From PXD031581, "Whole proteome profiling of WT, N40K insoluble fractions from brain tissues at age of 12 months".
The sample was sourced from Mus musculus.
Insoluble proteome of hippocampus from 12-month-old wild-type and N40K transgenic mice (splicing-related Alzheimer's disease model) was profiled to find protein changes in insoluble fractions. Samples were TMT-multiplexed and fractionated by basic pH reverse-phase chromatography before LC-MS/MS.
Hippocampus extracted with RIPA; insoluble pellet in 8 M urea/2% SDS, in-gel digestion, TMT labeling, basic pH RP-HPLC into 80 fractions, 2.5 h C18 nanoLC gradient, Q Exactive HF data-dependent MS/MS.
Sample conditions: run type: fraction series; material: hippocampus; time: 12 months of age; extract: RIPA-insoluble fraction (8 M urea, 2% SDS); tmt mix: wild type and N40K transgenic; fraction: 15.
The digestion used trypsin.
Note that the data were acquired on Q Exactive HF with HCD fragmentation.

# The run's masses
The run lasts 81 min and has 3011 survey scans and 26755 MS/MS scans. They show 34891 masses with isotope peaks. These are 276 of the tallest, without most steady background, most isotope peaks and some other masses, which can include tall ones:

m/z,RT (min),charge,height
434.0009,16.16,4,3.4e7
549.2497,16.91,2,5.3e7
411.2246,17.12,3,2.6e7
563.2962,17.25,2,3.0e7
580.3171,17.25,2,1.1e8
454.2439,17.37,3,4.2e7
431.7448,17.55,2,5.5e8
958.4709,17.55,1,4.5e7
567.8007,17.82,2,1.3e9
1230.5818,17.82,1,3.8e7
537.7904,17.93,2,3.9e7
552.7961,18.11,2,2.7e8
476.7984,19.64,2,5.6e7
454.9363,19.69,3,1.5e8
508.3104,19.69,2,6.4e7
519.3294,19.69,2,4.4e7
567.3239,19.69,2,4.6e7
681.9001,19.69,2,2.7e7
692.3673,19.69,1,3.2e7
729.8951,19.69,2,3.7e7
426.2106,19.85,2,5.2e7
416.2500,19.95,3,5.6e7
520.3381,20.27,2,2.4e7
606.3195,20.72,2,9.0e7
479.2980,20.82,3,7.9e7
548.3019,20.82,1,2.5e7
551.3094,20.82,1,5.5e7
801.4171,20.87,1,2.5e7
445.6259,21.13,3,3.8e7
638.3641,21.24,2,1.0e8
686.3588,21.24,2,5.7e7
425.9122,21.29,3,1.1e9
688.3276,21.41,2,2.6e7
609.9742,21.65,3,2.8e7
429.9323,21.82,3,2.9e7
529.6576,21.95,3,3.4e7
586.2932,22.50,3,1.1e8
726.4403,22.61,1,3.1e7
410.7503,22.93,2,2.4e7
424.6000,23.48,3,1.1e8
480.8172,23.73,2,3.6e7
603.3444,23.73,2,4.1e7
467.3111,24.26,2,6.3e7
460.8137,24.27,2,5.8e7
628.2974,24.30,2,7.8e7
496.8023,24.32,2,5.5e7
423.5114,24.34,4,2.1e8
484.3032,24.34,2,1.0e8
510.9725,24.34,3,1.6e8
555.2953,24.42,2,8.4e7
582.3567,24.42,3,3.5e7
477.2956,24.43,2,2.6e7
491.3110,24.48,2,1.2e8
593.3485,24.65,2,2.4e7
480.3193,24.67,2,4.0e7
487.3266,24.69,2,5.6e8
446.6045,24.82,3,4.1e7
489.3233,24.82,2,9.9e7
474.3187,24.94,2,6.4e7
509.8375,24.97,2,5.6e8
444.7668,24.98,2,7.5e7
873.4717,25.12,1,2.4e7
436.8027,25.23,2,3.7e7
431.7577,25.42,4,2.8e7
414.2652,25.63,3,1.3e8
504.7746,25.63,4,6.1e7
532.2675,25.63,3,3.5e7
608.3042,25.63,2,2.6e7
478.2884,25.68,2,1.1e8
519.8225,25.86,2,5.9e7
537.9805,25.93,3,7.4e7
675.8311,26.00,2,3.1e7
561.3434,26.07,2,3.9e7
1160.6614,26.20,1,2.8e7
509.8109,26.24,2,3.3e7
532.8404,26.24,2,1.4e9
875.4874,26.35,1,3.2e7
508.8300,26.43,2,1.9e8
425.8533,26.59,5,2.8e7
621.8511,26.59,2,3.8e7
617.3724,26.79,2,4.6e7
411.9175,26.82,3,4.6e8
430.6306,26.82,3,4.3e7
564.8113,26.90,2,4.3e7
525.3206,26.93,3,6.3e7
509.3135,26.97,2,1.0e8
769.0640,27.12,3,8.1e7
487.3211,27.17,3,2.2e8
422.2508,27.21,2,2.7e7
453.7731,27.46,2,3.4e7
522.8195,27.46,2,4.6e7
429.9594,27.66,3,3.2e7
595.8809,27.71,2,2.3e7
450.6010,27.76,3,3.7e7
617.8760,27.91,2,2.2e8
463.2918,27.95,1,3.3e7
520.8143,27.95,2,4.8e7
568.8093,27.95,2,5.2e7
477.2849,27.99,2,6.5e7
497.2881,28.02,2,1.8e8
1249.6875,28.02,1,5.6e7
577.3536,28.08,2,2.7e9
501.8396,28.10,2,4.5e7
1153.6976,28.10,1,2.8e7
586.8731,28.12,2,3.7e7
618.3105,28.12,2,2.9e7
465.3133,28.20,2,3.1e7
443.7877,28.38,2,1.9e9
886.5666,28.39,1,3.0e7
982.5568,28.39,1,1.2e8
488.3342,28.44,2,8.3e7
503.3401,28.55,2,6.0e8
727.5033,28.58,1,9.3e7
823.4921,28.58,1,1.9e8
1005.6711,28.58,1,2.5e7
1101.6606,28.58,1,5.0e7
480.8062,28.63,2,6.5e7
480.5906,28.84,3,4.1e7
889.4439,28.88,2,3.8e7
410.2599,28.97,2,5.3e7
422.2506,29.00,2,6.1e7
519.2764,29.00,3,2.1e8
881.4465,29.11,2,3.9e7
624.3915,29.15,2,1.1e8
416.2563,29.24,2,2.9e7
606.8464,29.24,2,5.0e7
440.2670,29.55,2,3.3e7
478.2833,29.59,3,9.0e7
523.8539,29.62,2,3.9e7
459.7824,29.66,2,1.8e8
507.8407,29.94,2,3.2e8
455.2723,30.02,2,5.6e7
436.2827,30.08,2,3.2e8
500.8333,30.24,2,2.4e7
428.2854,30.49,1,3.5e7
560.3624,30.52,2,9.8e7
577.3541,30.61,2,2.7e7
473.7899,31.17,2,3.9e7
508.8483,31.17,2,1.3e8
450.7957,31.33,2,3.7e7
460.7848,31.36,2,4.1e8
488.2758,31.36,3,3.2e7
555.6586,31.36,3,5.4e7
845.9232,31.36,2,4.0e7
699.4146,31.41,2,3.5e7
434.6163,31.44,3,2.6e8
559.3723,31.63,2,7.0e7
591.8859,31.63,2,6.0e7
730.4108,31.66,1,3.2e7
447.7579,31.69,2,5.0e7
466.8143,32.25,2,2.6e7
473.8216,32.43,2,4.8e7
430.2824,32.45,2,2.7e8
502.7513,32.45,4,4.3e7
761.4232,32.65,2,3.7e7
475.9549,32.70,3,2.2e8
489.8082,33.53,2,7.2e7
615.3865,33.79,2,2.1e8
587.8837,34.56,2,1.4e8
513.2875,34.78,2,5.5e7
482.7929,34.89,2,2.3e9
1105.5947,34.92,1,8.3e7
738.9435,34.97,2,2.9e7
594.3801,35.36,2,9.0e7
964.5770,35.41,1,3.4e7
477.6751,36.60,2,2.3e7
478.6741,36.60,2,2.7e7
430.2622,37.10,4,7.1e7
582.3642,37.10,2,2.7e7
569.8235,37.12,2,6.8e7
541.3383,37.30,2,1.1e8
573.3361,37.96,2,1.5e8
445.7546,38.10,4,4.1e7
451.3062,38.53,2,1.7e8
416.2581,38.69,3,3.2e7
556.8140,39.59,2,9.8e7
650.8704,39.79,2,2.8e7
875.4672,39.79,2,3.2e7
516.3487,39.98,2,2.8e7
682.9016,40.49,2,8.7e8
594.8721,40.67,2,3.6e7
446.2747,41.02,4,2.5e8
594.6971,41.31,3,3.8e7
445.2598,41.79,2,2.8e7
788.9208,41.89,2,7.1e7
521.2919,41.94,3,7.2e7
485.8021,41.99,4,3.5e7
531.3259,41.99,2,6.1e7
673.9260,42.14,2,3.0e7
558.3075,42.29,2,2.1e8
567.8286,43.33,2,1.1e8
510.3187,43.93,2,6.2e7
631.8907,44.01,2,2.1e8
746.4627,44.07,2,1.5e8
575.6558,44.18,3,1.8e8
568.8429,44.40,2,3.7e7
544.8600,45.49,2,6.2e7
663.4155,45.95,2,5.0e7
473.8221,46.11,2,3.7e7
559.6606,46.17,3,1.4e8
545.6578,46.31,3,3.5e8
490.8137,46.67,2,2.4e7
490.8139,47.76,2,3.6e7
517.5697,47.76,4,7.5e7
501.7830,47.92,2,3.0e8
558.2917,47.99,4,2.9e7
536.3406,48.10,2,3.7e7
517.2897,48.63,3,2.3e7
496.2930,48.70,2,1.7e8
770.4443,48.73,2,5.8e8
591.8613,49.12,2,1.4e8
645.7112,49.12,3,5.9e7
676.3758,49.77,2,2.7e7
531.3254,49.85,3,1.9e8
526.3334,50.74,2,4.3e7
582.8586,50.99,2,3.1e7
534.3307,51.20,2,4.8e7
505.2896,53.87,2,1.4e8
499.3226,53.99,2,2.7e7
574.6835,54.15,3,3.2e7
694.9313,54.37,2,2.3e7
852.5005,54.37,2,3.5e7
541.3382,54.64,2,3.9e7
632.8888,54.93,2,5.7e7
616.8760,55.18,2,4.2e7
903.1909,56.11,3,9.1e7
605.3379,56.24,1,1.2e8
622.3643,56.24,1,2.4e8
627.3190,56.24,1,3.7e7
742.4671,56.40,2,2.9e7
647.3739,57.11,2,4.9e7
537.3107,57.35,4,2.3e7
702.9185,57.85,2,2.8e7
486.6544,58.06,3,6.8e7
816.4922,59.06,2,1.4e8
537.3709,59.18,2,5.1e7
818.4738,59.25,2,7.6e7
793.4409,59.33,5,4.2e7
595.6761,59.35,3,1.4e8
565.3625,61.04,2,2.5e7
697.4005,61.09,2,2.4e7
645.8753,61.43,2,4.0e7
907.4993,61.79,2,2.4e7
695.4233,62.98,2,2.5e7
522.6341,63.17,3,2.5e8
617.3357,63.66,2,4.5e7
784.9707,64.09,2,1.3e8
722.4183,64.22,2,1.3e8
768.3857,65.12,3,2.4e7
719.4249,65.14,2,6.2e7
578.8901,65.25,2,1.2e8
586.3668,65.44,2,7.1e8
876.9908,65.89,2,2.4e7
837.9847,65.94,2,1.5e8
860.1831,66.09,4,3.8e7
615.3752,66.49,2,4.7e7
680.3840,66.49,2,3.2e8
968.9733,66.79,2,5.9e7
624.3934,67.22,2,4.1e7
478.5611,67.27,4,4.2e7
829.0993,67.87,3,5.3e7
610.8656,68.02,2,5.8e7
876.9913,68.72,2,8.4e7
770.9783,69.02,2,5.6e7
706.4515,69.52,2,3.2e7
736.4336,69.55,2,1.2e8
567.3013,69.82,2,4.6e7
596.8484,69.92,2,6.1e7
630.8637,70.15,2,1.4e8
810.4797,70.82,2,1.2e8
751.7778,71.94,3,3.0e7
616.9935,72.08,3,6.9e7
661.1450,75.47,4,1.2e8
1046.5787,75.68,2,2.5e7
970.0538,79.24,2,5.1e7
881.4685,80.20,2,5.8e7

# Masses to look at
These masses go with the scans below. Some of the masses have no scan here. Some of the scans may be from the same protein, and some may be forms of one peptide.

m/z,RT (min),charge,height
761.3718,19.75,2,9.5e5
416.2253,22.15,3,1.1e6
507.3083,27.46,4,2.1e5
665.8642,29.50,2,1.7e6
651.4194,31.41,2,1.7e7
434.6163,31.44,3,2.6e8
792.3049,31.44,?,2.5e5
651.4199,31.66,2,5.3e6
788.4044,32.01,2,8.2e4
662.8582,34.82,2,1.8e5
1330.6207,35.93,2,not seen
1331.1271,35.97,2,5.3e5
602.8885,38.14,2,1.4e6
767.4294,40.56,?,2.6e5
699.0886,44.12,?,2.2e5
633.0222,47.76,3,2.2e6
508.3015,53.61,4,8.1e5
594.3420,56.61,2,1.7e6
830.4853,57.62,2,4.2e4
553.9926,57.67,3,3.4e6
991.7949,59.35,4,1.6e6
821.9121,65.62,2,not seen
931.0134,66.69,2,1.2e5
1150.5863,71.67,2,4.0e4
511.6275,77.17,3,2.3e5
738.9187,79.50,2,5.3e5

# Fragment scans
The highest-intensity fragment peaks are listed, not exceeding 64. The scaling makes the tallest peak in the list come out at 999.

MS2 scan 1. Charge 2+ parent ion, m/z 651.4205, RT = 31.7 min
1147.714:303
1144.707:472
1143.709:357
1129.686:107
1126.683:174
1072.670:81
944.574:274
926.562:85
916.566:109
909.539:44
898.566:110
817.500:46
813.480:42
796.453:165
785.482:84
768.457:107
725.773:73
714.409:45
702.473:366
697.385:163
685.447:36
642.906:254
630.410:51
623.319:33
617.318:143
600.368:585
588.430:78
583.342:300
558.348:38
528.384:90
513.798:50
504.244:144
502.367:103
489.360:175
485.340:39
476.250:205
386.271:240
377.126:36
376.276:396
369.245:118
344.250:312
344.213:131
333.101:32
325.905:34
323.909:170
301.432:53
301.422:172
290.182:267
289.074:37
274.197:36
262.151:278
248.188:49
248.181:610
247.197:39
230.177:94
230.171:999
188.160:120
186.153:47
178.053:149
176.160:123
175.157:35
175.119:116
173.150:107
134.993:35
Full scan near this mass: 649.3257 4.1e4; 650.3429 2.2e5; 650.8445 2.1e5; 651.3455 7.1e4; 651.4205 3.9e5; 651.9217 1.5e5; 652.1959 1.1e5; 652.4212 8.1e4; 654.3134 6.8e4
Matched peaks: 230.171 -> tag ion, 376.276 -> y1, 386.271 -> b1, 485.340 -> b2, 489.360 -> y2, 583.342 -> b3-NH3, 588.430 -> y3, 600.368 -> b3, 642.906 -> parent-NH3²⁺, 685.447 -> y4-NH3, 697.385 -> b4-NH3, 702.473 -> y4, 714.409 -> b4, 785.482 -> a5, 796.453 -> b5-NH3, 813.480 -> b5, 817.500 -> y5, 898.566 -> a6, 909.539 -> b6-NH3, 916.566 -> y6, 926.562 -> b6
Best hit: (tmt)-RVDNVLK(tmt)
Certainty: firm
From: Ras/Rap GTPase-activating protein SynGAP (Syngap1, F6SEU4)

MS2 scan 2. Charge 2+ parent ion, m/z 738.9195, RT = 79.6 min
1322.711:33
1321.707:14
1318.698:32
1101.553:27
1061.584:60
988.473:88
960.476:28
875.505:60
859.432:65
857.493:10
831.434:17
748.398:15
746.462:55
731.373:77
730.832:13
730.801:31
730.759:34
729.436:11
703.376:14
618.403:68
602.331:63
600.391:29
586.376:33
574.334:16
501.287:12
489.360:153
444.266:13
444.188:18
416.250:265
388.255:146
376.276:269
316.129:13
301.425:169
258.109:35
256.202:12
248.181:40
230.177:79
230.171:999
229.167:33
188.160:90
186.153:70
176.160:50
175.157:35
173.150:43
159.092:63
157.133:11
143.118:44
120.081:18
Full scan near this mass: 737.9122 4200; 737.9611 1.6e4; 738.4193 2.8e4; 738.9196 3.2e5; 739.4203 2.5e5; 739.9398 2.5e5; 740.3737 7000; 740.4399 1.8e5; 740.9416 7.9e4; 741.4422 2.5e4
Matched peaks: 159.092 -> immonium W, 230.171 -> tag ion, 258.109 -> int EQ, 316.129 -> int WE, 376.276 -> y1, 388.255 -> a1, 416.250 -> b1, 444.188 -> int WEQ, 489.360 -> y2, 574.334 -> a2, 600.391 -> y3-H2O, 602.331 -> b2, 618.403 -> y3, 703.376 -> a3, 729.436 -> y4-NH3, 731.373 -> b3, 746.462 -> y4, 831.434 -> a4, 857.493 -> y5-H2O, 859.432 -> b4, 875.505 -> y5, 960.476 -> a5, 988.473 -> b5, 1061.584 -> y6, 1101.553 -> b6
Best hit: (tmt)-WWEQEIK(tmt)
Certainty: firm
From: MAM domain-containing glycosylphosphatidylinositol anchor protein 2 (Mdga2, P60755)

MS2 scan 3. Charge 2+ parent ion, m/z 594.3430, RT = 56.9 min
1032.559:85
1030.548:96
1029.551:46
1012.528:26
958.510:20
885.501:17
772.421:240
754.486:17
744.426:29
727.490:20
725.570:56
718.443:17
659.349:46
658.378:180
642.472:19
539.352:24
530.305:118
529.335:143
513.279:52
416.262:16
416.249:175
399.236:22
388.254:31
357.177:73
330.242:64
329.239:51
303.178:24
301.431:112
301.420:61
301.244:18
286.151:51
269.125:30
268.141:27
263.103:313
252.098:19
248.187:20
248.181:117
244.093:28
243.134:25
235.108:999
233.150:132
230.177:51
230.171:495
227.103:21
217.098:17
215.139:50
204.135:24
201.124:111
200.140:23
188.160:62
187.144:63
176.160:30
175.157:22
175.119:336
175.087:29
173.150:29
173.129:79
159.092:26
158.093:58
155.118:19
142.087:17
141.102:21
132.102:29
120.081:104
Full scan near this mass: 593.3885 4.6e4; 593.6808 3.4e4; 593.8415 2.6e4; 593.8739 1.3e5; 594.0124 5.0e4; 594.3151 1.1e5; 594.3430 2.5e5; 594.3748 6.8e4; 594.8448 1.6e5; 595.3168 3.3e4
Matched peaks: 158.093 -> y1-NH3, 159.092 -> immonium W, 175.119 -> y1, 230.171 -> tag ion, 286.151 -> y2-NH3, 303.178 -> y2, 357.177 -> int IEN, 388.254 -> a1, 399.236 -> y3-NH3, 416.249 -> b1, 416.262 -> y3, 513.279 -> y4-NH3, 529.335 -> b2, 530.305 -> y4, 658.378 -> b3, 659.349 -> y5, 744.426 -> a4, 772.421 -> b4, 885.501 -> b5
Best hit: (tmt)-WIENLQR
Certainty: firm
From: Ras/Rap GTPase-activating protein SynGAP (Syngap1, F6SEU4)

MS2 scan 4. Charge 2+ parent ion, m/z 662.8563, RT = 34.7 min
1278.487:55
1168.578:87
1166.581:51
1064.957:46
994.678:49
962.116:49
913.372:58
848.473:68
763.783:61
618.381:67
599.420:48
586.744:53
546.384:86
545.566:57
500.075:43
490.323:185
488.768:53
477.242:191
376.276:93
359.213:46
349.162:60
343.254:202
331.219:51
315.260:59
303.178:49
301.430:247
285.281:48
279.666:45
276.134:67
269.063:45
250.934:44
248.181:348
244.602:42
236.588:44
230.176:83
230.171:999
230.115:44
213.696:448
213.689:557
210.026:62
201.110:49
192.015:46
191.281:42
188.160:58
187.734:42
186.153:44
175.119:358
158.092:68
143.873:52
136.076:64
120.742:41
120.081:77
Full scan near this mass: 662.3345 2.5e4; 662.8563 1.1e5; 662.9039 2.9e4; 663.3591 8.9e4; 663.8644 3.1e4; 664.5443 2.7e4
Matched peaks: 120.081 -> immonium F, 158.092 -> y1-NH3, 175.119 -> y1, 230.171 -> tag ion, 303.178 -> y2, 315.260 -> a1, 343.254 -> b1, 477.242 -> y4, 490.323 -> b2, 618.381 -> b3, 848.473 -> b5
Best hit: (tmt)-LFQTESSQR
Certainty: firm
From: Pre-B-cell leukemia transcription factor-interacting protein 1 (Pbxip1, Q3TVI8)

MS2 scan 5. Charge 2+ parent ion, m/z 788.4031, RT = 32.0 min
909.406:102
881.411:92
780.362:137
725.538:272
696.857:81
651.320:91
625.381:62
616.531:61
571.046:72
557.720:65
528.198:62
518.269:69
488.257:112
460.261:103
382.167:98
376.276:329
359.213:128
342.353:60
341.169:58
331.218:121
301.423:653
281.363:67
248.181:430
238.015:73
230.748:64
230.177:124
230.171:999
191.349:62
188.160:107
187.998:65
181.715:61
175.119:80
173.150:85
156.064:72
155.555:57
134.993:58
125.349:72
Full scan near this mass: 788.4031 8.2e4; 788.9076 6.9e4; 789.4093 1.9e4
Matched peaks: 230.171 -> tag ion, 331.218 -> a1, 359.213 -> b1, 376.276 -> y1, 460.261 -> a2, 488.257 -> b2, 651.320 -> b3, 780.362 -> b4, 881.411 -> a5, 909.406 -> b5
Best hit: (tmt)-EEYEEYQK(tmt)
Certainty: firm
From: Complexin-3 (Cplx3, Q8R1B5) (or a close relative)

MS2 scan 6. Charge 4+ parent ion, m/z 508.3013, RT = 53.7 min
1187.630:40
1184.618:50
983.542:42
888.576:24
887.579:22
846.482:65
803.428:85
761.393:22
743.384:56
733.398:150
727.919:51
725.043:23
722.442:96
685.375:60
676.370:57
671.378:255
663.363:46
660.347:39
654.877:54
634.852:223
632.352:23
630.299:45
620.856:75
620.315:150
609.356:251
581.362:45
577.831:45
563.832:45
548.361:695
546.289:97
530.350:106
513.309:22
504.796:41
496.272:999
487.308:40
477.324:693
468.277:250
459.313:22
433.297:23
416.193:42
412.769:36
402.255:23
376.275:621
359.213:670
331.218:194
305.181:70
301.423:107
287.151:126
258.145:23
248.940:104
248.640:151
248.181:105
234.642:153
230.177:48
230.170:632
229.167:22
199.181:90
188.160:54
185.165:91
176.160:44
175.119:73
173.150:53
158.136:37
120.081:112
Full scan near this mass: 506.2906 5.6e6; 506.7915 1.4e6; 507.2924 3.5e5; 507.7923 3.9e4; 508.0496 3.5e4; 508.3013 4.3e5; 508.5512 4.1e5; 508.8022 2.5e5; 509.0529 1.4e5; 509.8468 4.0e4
Matched peaks: 120.081 -> immonium F, 230.170 -> tag ion, 248.640 -> b2²⁺, 305.181 -> b3²⁺, 331.218 -> a1, 359.213 -> b1, 376.275 -> y1, 459.313 -> y2-H2O, 468.277 -> a2, 477.324 -> y2, 496.272 -> b2, 504.796 -> b6-NH3²⁺, 513.309 -> b6²⁺, 530.350 -> y3-H2O, 548.361 -> y3, 577.831 -> b7²⁺, 581.362 -> a3, 609.356 -> b3, 634.852 -> b8²⁺, 654.877 -> y9²⁺, 676.370 -> b9-H2O²⁺, 685.375 -> b9²⁺, 722.442 -> b4, 733.398 -> b10-NH3²⁺
Best hit: (tmt)-EHLIFRENTLATK(tmt)
Certainty: firm
From: Ras/Rap GTPase-activating protein SynGAP (Syngap1, F6SEU4) (or a close relative)

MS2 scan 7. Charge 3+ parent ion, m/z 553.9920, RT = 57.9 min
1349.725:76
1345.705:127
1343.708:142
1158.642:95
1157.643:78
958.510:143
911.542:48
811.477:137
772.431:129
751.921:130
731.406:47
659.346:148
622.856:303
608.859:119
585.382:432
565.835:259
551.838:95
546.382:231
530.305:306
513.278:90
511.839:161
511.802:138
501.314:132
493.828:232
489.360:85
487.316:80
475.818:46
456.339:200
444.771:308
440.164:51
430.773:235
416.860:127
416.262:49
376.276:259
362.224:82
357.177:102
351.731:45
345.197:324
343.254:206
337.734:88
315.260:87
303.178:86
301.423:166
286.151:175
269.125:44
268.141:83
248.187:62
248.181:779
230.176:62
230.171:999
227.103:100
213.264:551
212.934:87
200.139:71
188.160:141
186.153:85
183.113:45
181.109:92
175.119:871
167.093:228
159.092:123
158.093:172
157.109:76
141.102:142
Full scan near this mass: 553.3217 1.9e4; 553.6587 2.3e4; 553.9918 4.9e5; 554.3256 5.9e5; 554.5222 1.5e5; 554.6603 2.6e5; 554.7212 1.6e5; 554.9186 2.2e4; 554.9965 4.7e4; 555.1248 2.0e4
Against scan 3, this peptide measures about 472.28 Da heavier. The peaks in common include that scan's y1, y2, y3, y4 and y5.
Matched peaks: 157.109 -> y1-H2O, 158.093 -> y1-NH3, 159.092 -> immonium W, 175.119 -> y1, 230.171 -> tag ion, 286.151 -> y2-NH3, 303.178 -> y2, 345.197 -> b1, 351.731 -> b2²⁺, 357.177 -> int IEN, 416.262 -> y3, 444.771 -> b3²⁺, 501.314 -> b4²⁺, 513.278 -> y4-NH3, 530.305 -> y4, 565.835 -> b5²⁺, 622.856 -> b6²⁺, 659.346 -> y5, 772.431 -> y6, 958.510 -> y7
Best hit: (tmt)-DK(tmt)WIENLQR
Certainty: firm
From: Ras/Rap GTPase-activating protein SynGAP (Syngap1, F6SEU4)

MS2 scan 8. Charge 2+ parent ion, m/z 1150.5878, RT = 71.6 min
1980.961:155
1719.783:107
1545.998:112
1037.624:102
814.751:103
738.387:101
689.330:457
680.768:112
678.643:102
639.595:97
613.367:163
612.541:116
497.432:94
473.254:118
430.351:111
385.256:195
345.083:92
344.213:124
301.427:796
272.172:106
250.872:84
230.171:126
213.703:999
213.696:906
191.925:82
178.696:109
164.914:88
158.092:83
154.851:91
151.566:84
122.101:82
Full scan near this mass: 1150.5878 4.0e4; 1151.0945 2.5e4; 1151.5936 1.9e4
Matched peaks: 158.092 -> y1-NH3, 230.171 -> tag ion, 272.172 -> y2, 344.213 -> b1, 385.256 -> y3, 473.254 -> b2, 613.367 -> y5, 689.330 -> b4
Best hit: (tmt)-NETDESQIQLAGGDVELPR
Certainty: good
From: Complexin-3 (Cplx3, Q8R1B5)

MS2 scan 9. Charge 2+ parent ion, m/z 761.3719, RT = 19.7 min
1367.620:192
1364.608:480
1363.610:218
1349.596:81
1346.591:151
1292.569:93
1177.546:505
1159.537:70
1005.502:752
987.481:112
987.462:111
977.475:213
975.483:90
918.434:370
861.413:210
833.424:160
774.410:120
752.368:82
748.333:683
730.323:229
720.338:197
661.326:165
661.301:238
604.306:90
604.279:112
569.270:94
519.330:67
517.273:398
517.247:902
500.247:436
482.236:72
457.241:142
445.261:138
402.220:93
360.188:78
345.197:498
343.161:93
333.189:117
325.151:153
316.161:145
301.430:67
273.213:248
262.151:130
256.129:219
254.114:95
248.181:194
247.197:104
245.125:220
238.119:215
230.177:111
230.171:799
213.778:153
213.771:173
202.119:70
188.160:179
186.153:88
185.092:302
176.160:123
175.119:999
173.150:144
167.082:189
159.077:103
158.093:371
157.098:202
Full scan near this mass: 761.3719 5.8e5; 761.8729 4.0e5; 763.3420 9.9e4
Matched peaks: 157.098 -> int SP-CO, 158.093 -> y1-NH3, 159.077 -> int SA, 167.082 -> int SP-H2O, 175.119 -> y1, 185.092 -> int SP, 230.171 -> tag ion, 238.119 -> int PSA-H2O, 245.125 -> y2-NH3, 256.129 -> int PSA, 262.151 -> y2, 316.161 -> y3-NH3, 333.189 -> y3, 343.161 -> int SPSA, 345.197 -> b1, 402.220 -> b2, 500.247 -> y5-NH3, 517.247 -> b3, 517.273 -> y5, 604.279 -> b4, 604.306 -> y6, 661.301 -> b5, 661.326 -> y7, 720.338 -> a6, 730.323 -> b6-H2O, 748.333 -> b6, 752.368 -> parent-H2O²⁺, 774.410 -> y8, 833.424 -> a7, 861.413 -> b7, 918.434 -> b8, 987.462 -> b9-H2O, 987.481 -> y11-H2O, 1005.502 -> y11, 1159.537 -> y13-H2O, 1177.546 -> y13
Best hit: (tmt)-DGDSGSLGSPSASR
Certainty: firm
From: Sphingomyelin phosphodiesterase 3 (Smpd3, Q9JJY3)

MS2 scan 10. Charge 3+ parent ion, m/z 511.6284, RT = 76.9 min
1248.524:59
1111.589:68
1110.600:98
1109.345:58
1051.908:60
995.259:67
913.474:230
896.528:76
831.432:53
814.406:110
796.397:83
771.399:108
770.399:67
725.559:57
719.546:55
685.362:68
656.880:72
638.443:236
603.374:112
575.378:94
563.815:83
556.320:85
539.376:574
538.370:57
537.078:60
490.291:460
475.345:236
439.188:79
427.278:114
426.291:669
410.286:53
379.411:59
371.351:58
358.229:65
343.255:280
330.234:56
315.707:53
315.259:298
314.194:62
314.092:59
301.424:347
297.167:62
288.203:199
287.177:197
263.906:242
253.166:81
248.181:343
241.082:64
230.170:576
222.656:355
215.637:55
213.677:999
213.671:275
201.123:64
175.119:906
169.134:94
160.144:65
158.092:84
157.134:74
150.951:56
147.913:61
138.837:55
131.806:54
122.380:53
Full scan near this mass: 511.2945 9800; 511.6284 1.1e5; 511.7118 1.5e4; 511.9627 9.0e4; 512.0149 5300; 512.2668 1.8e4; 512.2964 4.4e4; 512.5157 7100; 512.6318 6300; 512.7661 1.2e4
Matched peaks: 158.092 -> y1-NH3, 175.119 -> y1, 222.656 -> y3²⁺, 230.170 -> tag ion, 287.177 -> y4²⁺, 314.194 -> y2-NH3, 315.259 -> a1, 343.255 -> b1, 426.291 -> y3-H2O, 427.278 -> y3-NH3, 490.291 -> b2, 539.376 -> b3-CH4SO, 556.320 -> y4-NH3, 575.378 -> a3, 603.374 -> b3, 638.443 -> b4-CH4SO, 685.362 -> y5-NH3, 814.406 -> y6-NH3, 831.432 -> y6, 896.528 -> b6-CH4SO, 913.474 -> y7-NH3
Best hit: (tmt)-LM(ox)LVEEELRR
Certainty: firm
From: Ras/Rap GTPase-activating protein SynGAP (Syngap1, F6SEU4)

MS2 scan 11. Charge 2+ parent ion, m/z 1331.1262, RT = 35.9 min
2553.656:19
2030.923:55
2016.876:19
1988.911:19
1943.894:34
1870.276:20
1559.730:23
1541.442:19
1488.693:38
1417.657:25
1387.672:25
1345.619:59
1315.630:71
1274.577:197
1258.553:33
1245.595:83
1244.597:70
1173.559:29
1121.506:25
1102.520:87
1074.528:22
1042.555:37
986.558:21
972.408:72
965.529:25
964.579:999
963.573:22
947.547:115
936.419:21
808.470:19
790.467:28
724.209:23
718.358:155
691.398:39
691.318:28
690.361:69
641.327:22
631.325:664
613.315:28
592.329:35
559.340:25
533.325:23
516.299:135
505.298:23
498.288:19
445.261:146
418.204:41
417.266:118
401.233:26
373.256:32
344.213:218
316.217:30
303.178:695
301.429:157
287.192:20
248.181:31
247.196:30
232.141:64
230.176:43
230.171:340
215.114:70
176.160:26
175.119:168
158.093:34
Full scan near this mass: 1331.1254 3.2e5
Matched peaks: 158.093 -> y1-NH3, 175.119 -> y1, 215.114 -> y2-NH3, 230.171 -> tag ion, 232.141 -> y2, 303.178 -> y3, 316.217 -> a1, 344.213 -> b1, 417.266 -> a2, 418.204 -> y4, 445.261 -> b2, 498.288 -> b3-H2O, 516.299 -> b3, 613.315 -> b4-H2O, 631.325 -> b4, 690.361 -> a5, 691.318 -> y6, 718.358 -> b5, 936.419 -> y9, 1074.528 -> a9, 1102.520 -> b9, 1173.559 -> b10, 1244.597 -> b11, 1245.595 -> b11 iso1, 1274.577 -> y13, 1315.630 -> b12, 1345.619 -> y14
Best hit: (tmt)-NTADSPTGEAAAAPGPSSSAC(cam)LDAGR with an M+1 precursor
Certainty: firm
From: NHS-like protein 2 (Nhsl2, B1AXH1)

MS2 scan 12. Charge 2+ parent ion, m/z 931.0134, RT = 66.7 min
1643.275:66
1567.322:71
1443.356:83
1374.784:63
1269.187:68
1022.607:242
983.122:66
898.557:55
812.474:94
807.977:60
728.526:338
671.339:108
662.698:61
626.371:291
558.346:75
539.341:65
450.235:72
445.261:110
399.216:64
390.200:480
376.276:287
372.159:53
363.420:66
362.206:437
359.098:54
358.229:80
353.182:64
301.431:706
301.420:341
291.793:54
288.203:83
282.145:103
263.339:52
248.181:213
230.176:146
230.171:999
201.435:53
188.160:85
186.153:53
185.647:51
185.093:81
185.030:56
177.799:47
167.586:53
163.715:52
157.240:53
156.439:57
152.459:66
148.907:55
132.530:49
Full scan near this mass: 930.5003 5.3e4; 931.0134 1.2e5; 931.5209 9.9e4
Matched peaks: 230.171 -> tag ion, 282.145 -> int PPS, 353.182 -> int PSPA, 362.206 -> a1, 376.276 -> y1, 390.200 -> b1, 450.235 -> int PPSPA, 539.341 -> y2, 626.371 -> y3, 671.339 -> b4, 812.474 -> y5, 1022.607 -> y7, 1374.784 -> y11
Best hit: (tmt)-C(cam)PPSPAPLSVSYK(tmt)
Certainty: good
From: Bridge-like lipid transfer protein family member 3B (Bltp3b, A2RSJ4)

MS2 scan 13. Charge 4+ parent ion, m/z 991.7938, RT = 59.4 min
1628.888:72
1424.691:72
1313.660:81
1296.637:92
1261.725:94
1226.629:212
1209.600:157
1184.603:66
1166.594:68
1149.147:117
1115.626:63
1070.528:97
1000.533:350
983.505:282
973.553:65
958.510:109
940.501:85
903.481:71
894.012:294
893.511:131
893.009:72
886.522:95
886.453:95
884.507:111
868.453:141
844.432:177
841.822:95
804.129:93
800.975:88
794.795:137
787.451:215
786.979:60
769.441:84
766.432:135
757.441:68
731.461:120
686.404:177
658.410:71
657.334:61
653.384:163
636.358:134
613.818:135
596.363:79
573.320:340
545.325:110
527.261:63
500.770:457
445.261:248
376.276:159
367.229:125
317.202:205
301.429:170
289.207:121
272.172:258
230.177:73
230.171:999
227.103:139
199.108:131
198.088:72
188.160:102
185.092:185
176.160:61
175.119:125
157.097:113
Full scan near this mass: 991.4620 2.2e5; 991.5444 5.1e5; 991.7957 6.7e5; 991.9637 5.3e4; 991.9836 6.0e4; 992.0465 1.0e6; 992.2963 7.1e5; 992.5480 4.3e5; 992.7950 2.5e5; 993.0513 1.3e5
Matched peaks: 157.097 -> int PS-CO, 175.119 -> y1, 185.092 -> int PS, 199.108 -> int PE-CO, 227.103 -> int PE, 230.171 -> tag ion, 272.172 -> y2, 289.207 -> a1, 317.202 -> b1, 445.261 -> b2, 500.770 -> y9²⁺, 545.325 -> a3, 573.320 -> b3, 596.363 -> y5, 613.818 -> y11²⁺, 636.358 -> y6-NH3, 653.384 -> y6, 657.334 -> y12²⁺, 658.410 -> a4, 686.404 -> b4, 769.441 -> b5-H2O, 787.451 -> b5, 800.975 -> b11²⁺, 886.453 -> y8-NH3, 886.522 -> b6, 903.481 -> y8, 973.553 -> b7, 983.505 -> y9-NH3, 1000.533 -> y9, 1115.626 -> b9, 1209.600 -> y11-NH3, 1226.629 -> y11, 1261.725 -> b20²⁺, 1296.637 -> y12-NH3, 1313.660 -> y12, 1424.691 -> y13-NH3
Best hit: (tmt)-SQQLTVSAAQK(tmt)PRPSSGNLLQSPEPSYGPARPR with an M+1 precursor
Certainty: tentative
Lower-ranked matches: (tmt)-SQQLTVSAAQK(tmt)PRPSSGN(deam)LLQSPEPSYGPARPR, speculative; (tmt)-SQQLTVSAAQK(tmt)PRPSSGNLLQ(deam)SPEPSYGPARPR, speculative
From: Ras/Rap GTPase-activating protein SynGAP (Syngap1, F6SEU4)

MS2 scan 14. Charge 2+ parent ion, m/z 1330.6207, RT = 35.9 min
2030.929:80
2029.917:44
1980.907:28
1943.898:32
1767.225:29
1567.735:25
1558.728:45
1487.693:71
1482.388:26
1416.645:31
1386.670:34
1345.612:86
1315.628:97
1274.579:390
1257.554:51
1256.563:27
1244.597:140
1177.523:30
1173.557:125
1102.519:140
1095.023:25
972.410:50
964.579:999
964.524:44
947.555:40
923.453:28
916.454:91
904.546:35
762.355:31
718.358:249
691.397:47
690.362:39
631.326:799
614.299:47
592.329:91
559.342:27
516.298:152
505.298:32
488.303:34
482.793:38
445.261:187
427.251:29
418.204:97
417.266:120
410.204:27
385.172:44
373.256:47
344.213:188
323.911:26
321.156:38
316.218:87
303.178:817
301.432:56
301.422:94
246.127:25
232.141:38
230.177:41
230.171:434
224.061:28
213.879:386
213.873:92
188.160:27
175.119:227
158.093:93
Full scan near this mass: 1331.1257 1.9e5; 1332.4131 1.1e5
Matched peaks: 158.093 -> y1-NH3, 175.119 -> y1, 230.171 -> tag ion, 232.141 -> y2, 303.178 -> y3, 316.218 -> a1, 344.213 -> b1, 385.172 -> int PTGE, 417.266 -> a2, 418.204 -> y4, 427.251 -> b2-H2O, 445.261 -> b2, 488.303 -> a3, 516.298 -> b3, 614.299 -> b4-NH3, 631.326 -> b4, 690.362 -> a5, 718.358 -> b5, 762.355 -> y7, 916.454 -> b7, 1102.519 -> b9, 1173.557 -> b10, 1177.523 -> y12, 1244.597 -> b11, 1256.563 -> y13-H2O, 1257.554 -> y13-NH3, 1274.579 -> y13, 1315.628 -> b12, 1345.612 -> y14, 1386.670 -> b13, 1416.645 -> y15, 1487.693 -> y16, 1558.728 -> y17, 2029.917 -> y22, 2030.929 -> y22 iso1
Best hit: (tmt)-NTADSPTGEAAAAPGPSSSAC(cam)LDAGR
Certainty: good
From: NHS-like protein 2 (Nhsl2, B1AXH1)

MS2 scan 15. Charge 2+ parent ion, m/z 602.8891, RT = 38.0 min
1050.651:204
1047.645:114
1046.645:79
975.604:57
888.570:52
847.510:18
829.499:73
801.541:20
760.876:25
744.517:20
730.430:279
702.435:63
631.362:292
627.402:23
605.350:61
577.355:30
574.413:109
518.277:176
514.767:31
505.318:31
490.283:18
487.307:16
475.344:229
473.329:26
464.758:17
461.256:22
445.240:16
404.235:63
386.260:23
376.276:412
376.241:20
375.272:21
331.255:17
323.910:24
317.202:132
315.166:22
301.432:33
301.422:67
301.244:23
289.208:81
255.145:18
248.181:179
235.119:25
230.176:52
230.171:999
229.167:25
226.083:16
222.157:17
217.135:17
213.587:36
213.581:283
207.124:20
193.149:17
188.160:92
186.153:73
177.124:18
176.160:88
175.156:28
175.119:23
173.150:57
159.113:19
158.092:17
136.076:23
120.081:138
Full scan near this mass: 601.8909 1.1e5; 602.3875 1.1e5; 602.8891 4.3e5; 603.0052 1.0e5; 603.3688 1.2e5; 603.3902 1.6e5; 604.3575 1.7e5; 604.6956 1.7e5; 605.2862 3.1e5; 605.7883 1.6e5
Matched peaks: 230.171 -> tag ion, 289.208 -> a1, 315.166 -> int SGGL, 317.202 -> b1, 376.241 -> a2, 376.276 -> y1, 404.235 -> b2, 461.256 -> b3, 475.344 -> y2, 490.283 -> a4, 518.277 -> b4, 574.413 -> y3, 631.362 -> b5, 702.435 -> a6, 730.430 -> b6, 744.517 -> y5, 801.541 -> y6, 829.499 -> b7, 888.570 -> y7
Best hit: (tmt)-SSGGLVVK(tmt)
Certainty: firm
From: Contactin-6 (Cntn6, Q9JMB8)

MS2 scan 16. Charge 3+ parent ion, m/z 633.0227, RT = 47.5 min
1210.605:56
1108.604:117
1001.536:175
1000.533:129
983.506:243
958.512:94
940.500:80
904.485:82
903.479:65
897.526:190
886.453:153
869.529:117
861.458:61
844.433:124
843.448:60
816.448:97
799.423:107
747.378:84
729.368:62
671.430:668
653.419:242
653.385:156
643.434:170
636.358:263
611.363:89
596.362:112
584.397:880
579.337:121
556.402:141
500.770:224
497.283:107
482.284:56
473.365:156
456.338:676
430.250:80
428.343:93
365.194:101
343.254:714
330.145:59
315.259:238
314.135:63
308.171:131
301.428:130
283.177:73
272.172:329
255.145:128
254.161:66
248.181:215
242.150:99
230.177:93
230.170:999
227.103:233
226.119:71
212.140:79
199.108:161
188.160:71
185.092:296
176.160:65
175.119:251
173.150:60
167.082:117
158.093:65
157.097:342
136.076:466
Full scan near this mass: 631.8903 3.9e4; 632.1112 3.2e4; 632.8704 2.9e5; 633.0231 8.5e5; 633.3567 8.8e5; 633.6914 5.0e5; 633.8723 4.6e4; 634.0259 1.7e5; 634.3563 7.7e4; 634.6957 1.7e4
Matched peaks: 136.076 -> immonium Y, 157.097 -> int SP-CO, 158.093 -> y1-NH3, 167.082 -> int SP-H2O, 175.119 -> y1, 185.092 -> int SP, 199.108 -> int PE-CO, 226.119 -> int GPA, 227.103 -> int PE, 230.170 -> tag ion, 242.150 -> int LQ, 254.161 -> y2-H2O, 255.145 -> y2-NH3, 272.172 -> y2, 314.135 -> int SPE, 315.259 -> a1, 343.254 -> b1, 428.343 -> a2, 456.338 -> b2, 482.284 -> y4-NH3, 500.770 -> y9²⁺, 556.402 -> a3, 579.337 -> y5-NH3, 584.397 -> b3, 596.362 -> y5, 636.358 -> y6-NH3, 643.434 -> a4, 653.385 -> y6, 653.419 -> b4-H2O, 671.430 -> b4, 799.423 -> y7-NH3, 816.448 -> y7, 869.529 -> a6, 886.453 -> y8-NH3, 897.526 -> b6, 903.479 -> y8, 983.506 -> y9-NH3, 1000.533 -> y9
Best hit: (tmt)-LLQSPEPSYGPARPR
Certainty: firm
From: Ras/Rap GTPase-activating protein SynGAP (Syngap1, F6SEU4)

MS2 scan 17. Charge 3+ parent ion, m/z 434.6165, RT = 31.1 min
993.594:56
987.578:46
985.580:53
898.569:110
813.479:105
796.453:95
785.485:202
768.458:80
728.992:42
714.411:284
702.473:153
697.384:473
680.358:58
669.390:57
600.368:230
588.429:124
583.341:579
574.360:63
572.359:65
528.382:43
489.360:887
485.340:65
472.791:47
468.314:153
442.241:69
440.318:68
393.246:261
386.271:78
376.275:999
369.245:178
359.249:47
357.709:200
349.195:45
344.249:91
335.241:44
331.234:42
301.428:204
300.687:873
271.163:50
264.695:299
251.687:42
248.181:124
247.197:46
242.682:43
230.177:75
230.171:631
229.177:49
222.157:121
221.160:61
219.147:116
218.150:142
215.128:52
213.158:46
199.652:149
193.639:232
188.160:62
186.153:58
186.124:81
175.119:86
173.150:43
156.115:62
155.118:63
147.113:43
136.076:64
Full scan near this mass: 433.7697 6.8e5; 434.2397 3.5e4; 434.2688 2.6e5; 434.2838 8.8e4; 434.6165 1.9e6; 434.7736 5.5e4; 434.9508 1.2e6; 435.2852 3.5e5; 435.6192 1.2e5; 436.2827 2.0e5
Same neutral mass as scan 1, in a different charge state. Recurring here: scan 1's b2, b3, b4, b5, y1, y2, y3 and y4.
Matched peaks: 193.639 -> b1²⁺, 230.171 -> tag ion, 300.687 -> b3²⁺, 349.195 -> b4-NH3²⁺, 357.709 -> b4²⁺, 359.249 -> y1-NH3, 376.275 -> y1, 386.271 -> b1, 468.314 -> b2-NH3, 485.340 -> b2, 489.360 -> y2, 583.341 -> b3-NH3, 588.429 -> y3, 600.368 -> b3, 697.384 -> b4-NH3, 702.473 -> y4, 714.411 -> b4, 785.485 -> a5, 796.453 -> b5-NH3, 813.479 -> b5
Best hit: (tmt)-RVDNVLK(tmt)
Certainty: firm
From: Ras/Rap GTPase-activating protein SynGAP (Syngap1, F6SEU4)

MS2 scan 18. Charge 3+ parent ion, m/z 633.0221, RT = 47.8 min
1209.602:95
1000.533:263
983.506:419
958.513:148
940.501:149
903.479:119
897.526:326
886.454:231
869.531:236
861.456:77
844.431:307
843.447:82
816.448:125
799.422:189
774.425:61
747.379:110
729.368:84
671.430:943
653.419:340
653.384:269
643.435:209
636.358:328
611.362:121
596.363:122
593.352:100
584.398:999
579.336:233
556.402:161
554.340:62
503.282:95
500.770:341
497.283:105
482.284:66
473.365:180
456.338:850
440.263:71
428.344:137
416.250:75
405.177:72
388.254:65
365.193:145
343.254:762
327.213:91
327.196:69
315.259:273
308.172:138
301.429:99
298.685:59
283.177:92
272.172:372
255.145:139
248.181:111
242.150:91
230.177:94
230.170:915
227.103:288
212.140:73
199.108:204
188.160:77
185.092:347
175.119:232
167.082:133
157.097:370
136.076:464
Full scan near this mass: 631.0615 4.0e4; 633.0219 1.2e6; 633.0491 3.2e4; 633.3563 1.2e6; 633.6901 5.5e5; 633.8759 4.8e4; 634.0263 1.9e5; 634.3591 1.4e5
The same precursor as scan 16 and at about the same time. Recurring here: that scan's y1, y2, y5, y6, y7, y8, y9 and y9²⁺.
Matched peaks: 136.076 -> immonium Y, 157.097 -> int SP-CO, 167.082 -> int SP-H2O, 175.119 -> y1, 185.092 -> int SP, 199.108 -> int PE-CO, 227.103 -> int PE, 230.170 -> tag ion, 242.150 -> int LQ, 255.145 -> y2-NH3, 272.172 -> y2, 298.685 -> y5²⁺, 315.259 -> a1, 327.196 -> y6²⁺, 343.254 -> b1, 405.177 -> int PSYG, 428.344 -> a2, 456.338 -> b2, 482.284 -> y4-NH3, 500.770 -> y9²⁺, 556.402 -> a3, 579.336 -> y5-NH3, 584.398 -> b3, 596.363 -> y5, 636.358 -> y6-NH3, 643.435 -> a4, 653.384 -> y6, 653.419 -> b4-H2O, 671.430 -> b4, 799.422 -> y7-NH3, 816.448 -> y7, 869.531 -> a6, 886.454 -> y8-NH3, 897.526 -> b6, 903.479 -> y8, 983.506 -> y9-NH3, 1000.533 -> y9, 1209.602 -> y11-NH3
Best hit: (tmt)-LLQSPEPSYGPARPR
Certainty: firm
From: Ras/Rap GTPase-activating protein SynGAP (Syngap1, F6SEU4)

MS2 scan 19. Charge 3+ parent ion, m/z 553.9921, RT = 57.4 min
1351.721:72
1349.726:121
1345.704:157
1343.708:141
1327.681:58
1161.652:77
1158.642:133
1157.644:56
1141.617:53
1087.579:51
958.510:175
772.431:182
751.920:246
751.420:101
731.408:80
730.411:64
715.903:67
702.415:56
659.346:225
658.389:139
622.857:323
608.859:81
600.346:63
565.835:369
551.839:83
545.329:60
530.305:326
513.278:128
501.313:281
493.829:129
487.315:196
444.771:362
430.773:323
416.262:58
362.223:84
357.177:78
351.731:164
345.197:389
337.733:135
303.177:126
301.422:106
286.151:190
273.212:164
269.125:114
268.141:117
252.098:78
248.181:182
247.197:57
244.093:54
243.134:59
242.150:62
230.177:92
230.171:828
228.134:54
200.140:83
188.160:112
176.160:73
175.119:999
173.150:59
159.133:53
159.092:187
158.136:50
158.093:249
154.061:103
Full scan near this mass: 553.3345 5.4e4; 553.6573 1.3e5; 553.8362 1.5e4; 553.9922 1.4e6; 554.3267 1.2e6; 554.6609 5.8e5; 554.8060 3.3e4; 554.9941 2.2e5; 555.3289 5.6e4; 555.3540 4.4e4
Same precursor as scan 7. The peaks in common include that scan's b6²⁺, y1, y2, y3, y4, y5, y6 and y7.
Matched peaks: 158.093 -> y1-NH3, 159.092 -> immonium W, 175.119 -> y1, 200.140 -> int NL-CO, 228.134 -> int NL, 230.171 -> tag ion, 242.150 -> int LQ, 243.134 -> int IE, 244.093 -> int EN, 286.151 -> y2-NH3, 303.177 -> y2, 345.197 -> b1, 351.731 -> b2²⁺, 357.177 -> int IEN, 416.262 -> y3, 444.771 -> b3²⁺, 501.313 -> b4²⁺, 513.278 -> y4-NH3, 530.305 -> y4, 565.835 -> b5²⁺, 622.857 -> b6²⁺, 658.389 -> y8²⁺, 659.346 -> y5, 772.431 -> y6, 958.510 -> y7
Best hit: (tmt)-DK(tmt)WIENLQR
Certainty: firm
From: Ras/Rap GTPase-activating protein SynGAP (Syngap1, F6SEU4)

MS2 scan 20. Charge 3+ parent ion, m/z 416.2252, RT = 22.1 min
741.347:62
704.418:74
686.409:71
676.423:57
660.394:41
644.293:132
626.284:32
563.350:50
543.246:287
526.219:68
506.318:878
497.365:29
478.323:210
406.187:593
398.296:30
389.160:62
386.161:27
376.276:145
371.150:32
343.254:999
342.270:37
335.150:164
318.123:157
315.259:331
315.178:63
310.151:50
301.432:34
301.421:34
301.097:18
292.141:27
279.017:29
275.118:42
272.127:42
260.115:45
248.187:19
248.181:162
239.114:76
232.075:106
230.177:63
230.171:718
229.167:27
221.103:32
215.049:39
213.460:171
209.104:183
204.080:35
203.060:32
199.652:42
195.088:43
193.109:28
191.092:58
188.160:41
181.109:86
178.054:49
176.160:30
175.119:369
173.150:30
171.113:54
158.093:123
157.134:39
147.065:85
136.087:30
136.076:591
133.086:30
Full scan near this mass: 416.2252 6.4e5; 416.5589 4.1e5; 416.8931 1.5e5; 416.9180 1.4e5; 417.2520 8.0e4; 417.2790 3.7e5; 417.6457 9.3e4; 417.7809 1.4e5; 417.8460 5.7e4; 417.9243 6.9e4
Matched peaks: 136.076 -> immonium Y, 158.093 -> y1-NH3, 175.119 -> y1, 181.109 -> int HA-CO, 204.080 -> int AC(cam)-CO, 209.104 -> int HA, 221.103 -> int TH-H2O, 230.171 -> tag ion, 232.075 -> int AC(cam), 239.114 -> int TH, 272.127 -> y4²⁺, 292.141 -> int THA-H2O, 310.151 -> int THA, 315.259 -> a1, 318.123 -> y2-NH3, 335.150 -> y2, 343.254 -> b1, 389.160 -> y3-NH3, 406.187 -> y3, 478.323 -> a2, 506.318 -> b2, 526.219 -> y4-NH3, 543.246 -> y4, 626.284 -> y5-H2O, 644.293 -> y5, 676.423 -> a4, 686.409 -> b4-H2O, 704.418 -> b4, 741.347 -> y6
Best hit: (tmt)-LYPTHAC(cam)R
Certainty: firm
From: Tryptophan 5-hydroxylase 2 (Tph2, Q8CGV2) (or a close relative)

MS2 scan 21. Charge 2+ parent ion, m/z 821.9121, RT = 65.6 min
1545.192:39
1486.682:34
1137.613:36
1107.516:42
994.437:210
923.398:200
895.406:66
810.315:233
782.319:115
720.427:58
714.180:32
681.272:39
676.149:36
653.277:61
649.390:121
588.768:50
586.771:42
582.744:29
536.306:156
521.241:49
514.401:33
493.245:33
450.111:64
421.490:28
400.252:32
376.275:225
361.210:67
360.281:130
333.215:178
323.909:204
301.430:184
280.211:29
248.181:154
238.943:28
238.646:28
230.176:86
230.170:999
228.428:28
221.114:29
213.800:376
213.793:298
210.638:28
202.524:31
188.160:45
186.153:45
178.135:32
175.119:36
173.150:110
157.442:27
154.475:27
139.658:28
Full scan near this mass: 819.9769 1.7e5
Matched peaks: 230.170 -> tag ion, 333.215 -> a1, 361.210 -> b1, 376.275 -> y1, 450.111 -> int C(cam)C(cam)E, 493.245 -> a2, 521.241 -> b2, 536.306 -> y2, 649.390 -> y3, 653.277 -> a3, 681.272 -> b3, 720.427 -> y4, 782.319 -> a4, 810.315 -> b4, 895.406 -> a5, 923.398 -> b5, 994.437 -> b6, 1107.516 -> b7
Best hit: (tmt)-MC(cam)C(cam)ELALC(cam)K(tmt)
Certainty: firm
From: Ras/Rap GTPase-activating protein SynGAP (Syngap1, F6SEU4)

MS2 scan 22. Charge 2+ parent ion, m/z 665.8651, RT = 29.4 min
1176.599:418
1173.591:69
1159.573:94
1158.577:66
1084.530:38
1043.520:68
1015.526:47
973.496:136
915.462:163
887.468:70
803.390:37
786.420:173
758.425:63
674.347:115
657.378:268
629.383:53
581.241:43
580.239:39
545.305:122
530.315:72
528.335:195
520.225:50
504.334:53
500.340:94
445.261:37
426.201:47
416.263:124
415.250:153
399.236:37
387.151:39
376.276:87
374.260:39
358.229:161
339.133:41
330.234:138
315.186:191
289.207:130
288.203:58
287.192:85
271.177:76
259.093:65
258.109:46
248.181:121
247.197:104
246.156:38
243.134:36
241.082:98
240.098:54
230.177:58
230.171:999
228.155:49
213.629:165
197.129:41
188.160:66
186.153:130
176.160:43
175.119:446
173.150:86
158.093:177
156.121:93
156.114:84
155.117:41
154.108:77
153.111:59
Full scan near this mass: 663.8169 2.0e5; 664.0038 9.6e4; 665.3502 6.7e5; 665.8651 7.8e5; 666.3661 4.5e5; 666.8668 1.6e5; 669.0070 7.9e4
Matched peaks: 158.093 -> y1-NH3, 175.119 -> y1, 230.171 -> tag ion, 271.177 -> y2-NH3, 288.203 -> y2, 330.234 -> a1, 358.229 -> b1, 387.151 -> int EEQ, 399.236 -> y3-NH3, 415.250 -> b2, 416.263 -> y3, 500.340 -> a3, 528.335 -> b3, 545.305 -> y4, 629.383 -> a4, 657.378 -> b4, 674.347 -> y5, 758.425 -> a5, 786.420 -> b5, 803.390 -> y6, 887.468 -> a6, 915.462 -> b6, 973.496 -> y8, 1015.526 -> a7, 1043.520 -> b7
Best hit: (tmt)-QGLEEEQLR
Certainty: firm
From: Trichohyalin (Tchh, A0A0B4J1F9)

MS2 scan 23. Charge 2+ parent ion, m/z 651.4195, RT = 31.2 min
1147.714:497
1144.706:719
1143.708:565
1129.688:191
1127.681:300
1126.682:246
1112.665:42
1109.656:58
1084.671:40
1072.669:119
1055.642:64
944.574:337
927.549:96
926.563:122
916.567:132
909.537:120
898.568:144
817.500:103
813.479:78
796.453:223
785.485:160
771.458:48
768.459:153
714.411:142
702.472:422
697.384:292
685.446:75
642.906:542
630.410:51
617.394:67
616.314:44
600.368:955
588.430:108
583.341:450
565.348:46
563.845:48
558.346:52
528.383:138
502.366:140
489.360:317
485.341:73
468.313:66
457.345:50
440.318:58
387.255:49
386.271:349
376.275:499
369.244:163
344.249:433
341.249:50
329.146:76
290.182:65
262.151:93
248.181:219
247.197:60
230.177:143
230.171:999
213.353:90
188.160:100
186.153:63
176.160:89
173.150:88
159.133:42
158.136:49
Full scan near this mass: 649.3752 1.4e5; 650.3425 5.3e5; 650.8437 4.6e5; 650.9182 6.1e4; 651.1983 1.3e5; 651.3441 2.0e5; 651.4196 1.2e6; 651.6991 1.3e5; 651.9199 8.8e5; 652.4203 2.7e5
The same precursor as scan 1. Shared peaks include that scan's b5, b6, y1, y2, y3, y4, y5 and y6.
Matched peaks: 230.171 -> tag ion, 329.146 -> int VDN, 376.275 -> y1, 386.271 -> b1, 457.345 -> a2, 468.313 -> b2-NH3, 485.341 -> b2, 489.360 -> y2, 583.341 -> b3-NH3, 588.430 -> y3, 600.368 -> b3, 642.906 -> parent-NH3²⁺, 685.446 -> y4-NH3, 697.384 -> b4-NH3, 702.472 -> y4, 714.411 -> b4, 785.485 -> a5, 796.453 -> b5-NH3, 813.479 -> b5, 817.500 -> y5, 898.568 -> a6, 909.537 -> b6-NH3, 916.567 -> y6, 926.563 -> b6
Best hit: (tmt)-RVDNVLK(tmt)
Certainty: firm
From: Ras/Rap GTPase-activating protein SynGAP (Syngap1, F6SEU4)

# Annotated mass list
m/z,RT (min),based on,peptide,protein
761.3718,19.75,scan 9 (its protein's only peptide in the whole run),(tmt)-DGDSGSLGSPSASR,Smpd3 (rests on one peptide)
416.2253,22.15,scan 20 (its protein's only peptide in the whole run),(tmt)-LYPTHAC(cam)R,Tph2 (or a close relative) (rests on one peptide)
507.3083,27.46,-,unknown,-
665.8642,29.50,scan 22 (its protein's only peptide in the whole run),(tmt)-QGLEEEQLR,Tchh (rests on one peptide)
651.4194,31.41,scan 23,(tmt)-RVDNVLK(tmt),Syngap1
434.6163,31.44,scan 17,(tmt)-RVDNVLK(tmt),Syngap1
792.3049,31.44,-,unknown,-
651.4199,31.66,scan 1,(tmt)-RVDNVLK(tmt),Syngap1
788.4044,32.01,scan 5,(tmt)-EEYEEYQK(tmt),Cplx3 (or a close relative)
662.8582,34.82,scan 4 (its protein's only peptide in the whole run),(tmt)-LFQTESSQR,Pbxip1 (rests on one peptide)
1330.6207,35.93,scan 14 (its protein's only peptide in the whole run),(tmt)-NTADSPTGEAAAAPGPSSSAC(cam)LDAGR,Nhsl2 (rests on one peptide)
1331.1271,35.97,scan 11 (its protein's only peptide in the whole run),(tmt)-NTADSPTGEAAAAPGPSSSAC(cam)LDAGR with an M+1 precursor,Nhsl2 (rests on one peptide)
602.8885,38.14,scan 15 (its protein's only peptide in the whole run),(tmt)-SSGGLVVK(tmt),Cntn6 (rests on one peptide)
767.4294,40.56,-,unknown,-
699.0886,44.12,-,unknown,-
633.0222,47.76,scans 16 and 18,(tmt)-LLQSPEPSYGPARPR,Syngap1
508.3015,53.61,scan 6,(tmt)-EHLIFRENTLATK(tmt),Syngap1 (or a close relative)
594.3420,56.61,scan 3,(tmt)-WIENLQR,Syngap1
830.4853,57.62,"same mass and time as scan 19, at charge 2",(tmt)-DK(tmt)WIENLQR,Syngap1
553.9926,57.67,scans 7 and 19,(tmt)-DK(tmt)WIENLQR,Syngap1
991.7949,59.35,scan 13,(tmt)-SQQLTVSAAQK(tmt)PRPSSGNLLQSPEPSYGPARPR with an M+1 precursor (uncertain),Syngap1
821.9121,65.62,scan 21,(tmt)-MC(cam)C(cam)ELALC(cam)K(tmt),Syngap1
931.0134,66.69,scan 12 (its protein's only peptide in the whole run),(tmt)-C(cam)PPSPAPLSVSYK(tmt),Bltp3b (rests on one peptide)
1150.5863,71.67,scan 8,(tmt)-NETDESQIQLAGGDVELPR,Cplx3
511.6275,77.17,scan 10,(tmt)-LM(ox)LVEEELRR,Syngap1
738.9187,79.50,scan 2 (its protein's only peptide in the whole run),(tmt)-WWEQEIK(tmt),Mdga2 (rests on one peptide)

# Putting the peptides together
- Scans 1, 3, 6, 7, 10, 13, 16, 17, 18, 19, 21 and 23: 8 peptides of Ras/Rap GTPase-activating protein SynGAP (Syngap1, F6SEU4). These scans cover residues 240-248, 259-265, 480-492, 545-553, 1070-1102 and 1263-1272 of its 1340 residues. 1 of the peptides could also come from a close relative.
- Scans 5 and 8: 2 peptides of Complexin-3 (Cplx3, Q8R1B5). These scans cover residues 42-49 and 85-103 of its 158 residues. 1 of the peptides could also come from a close relative.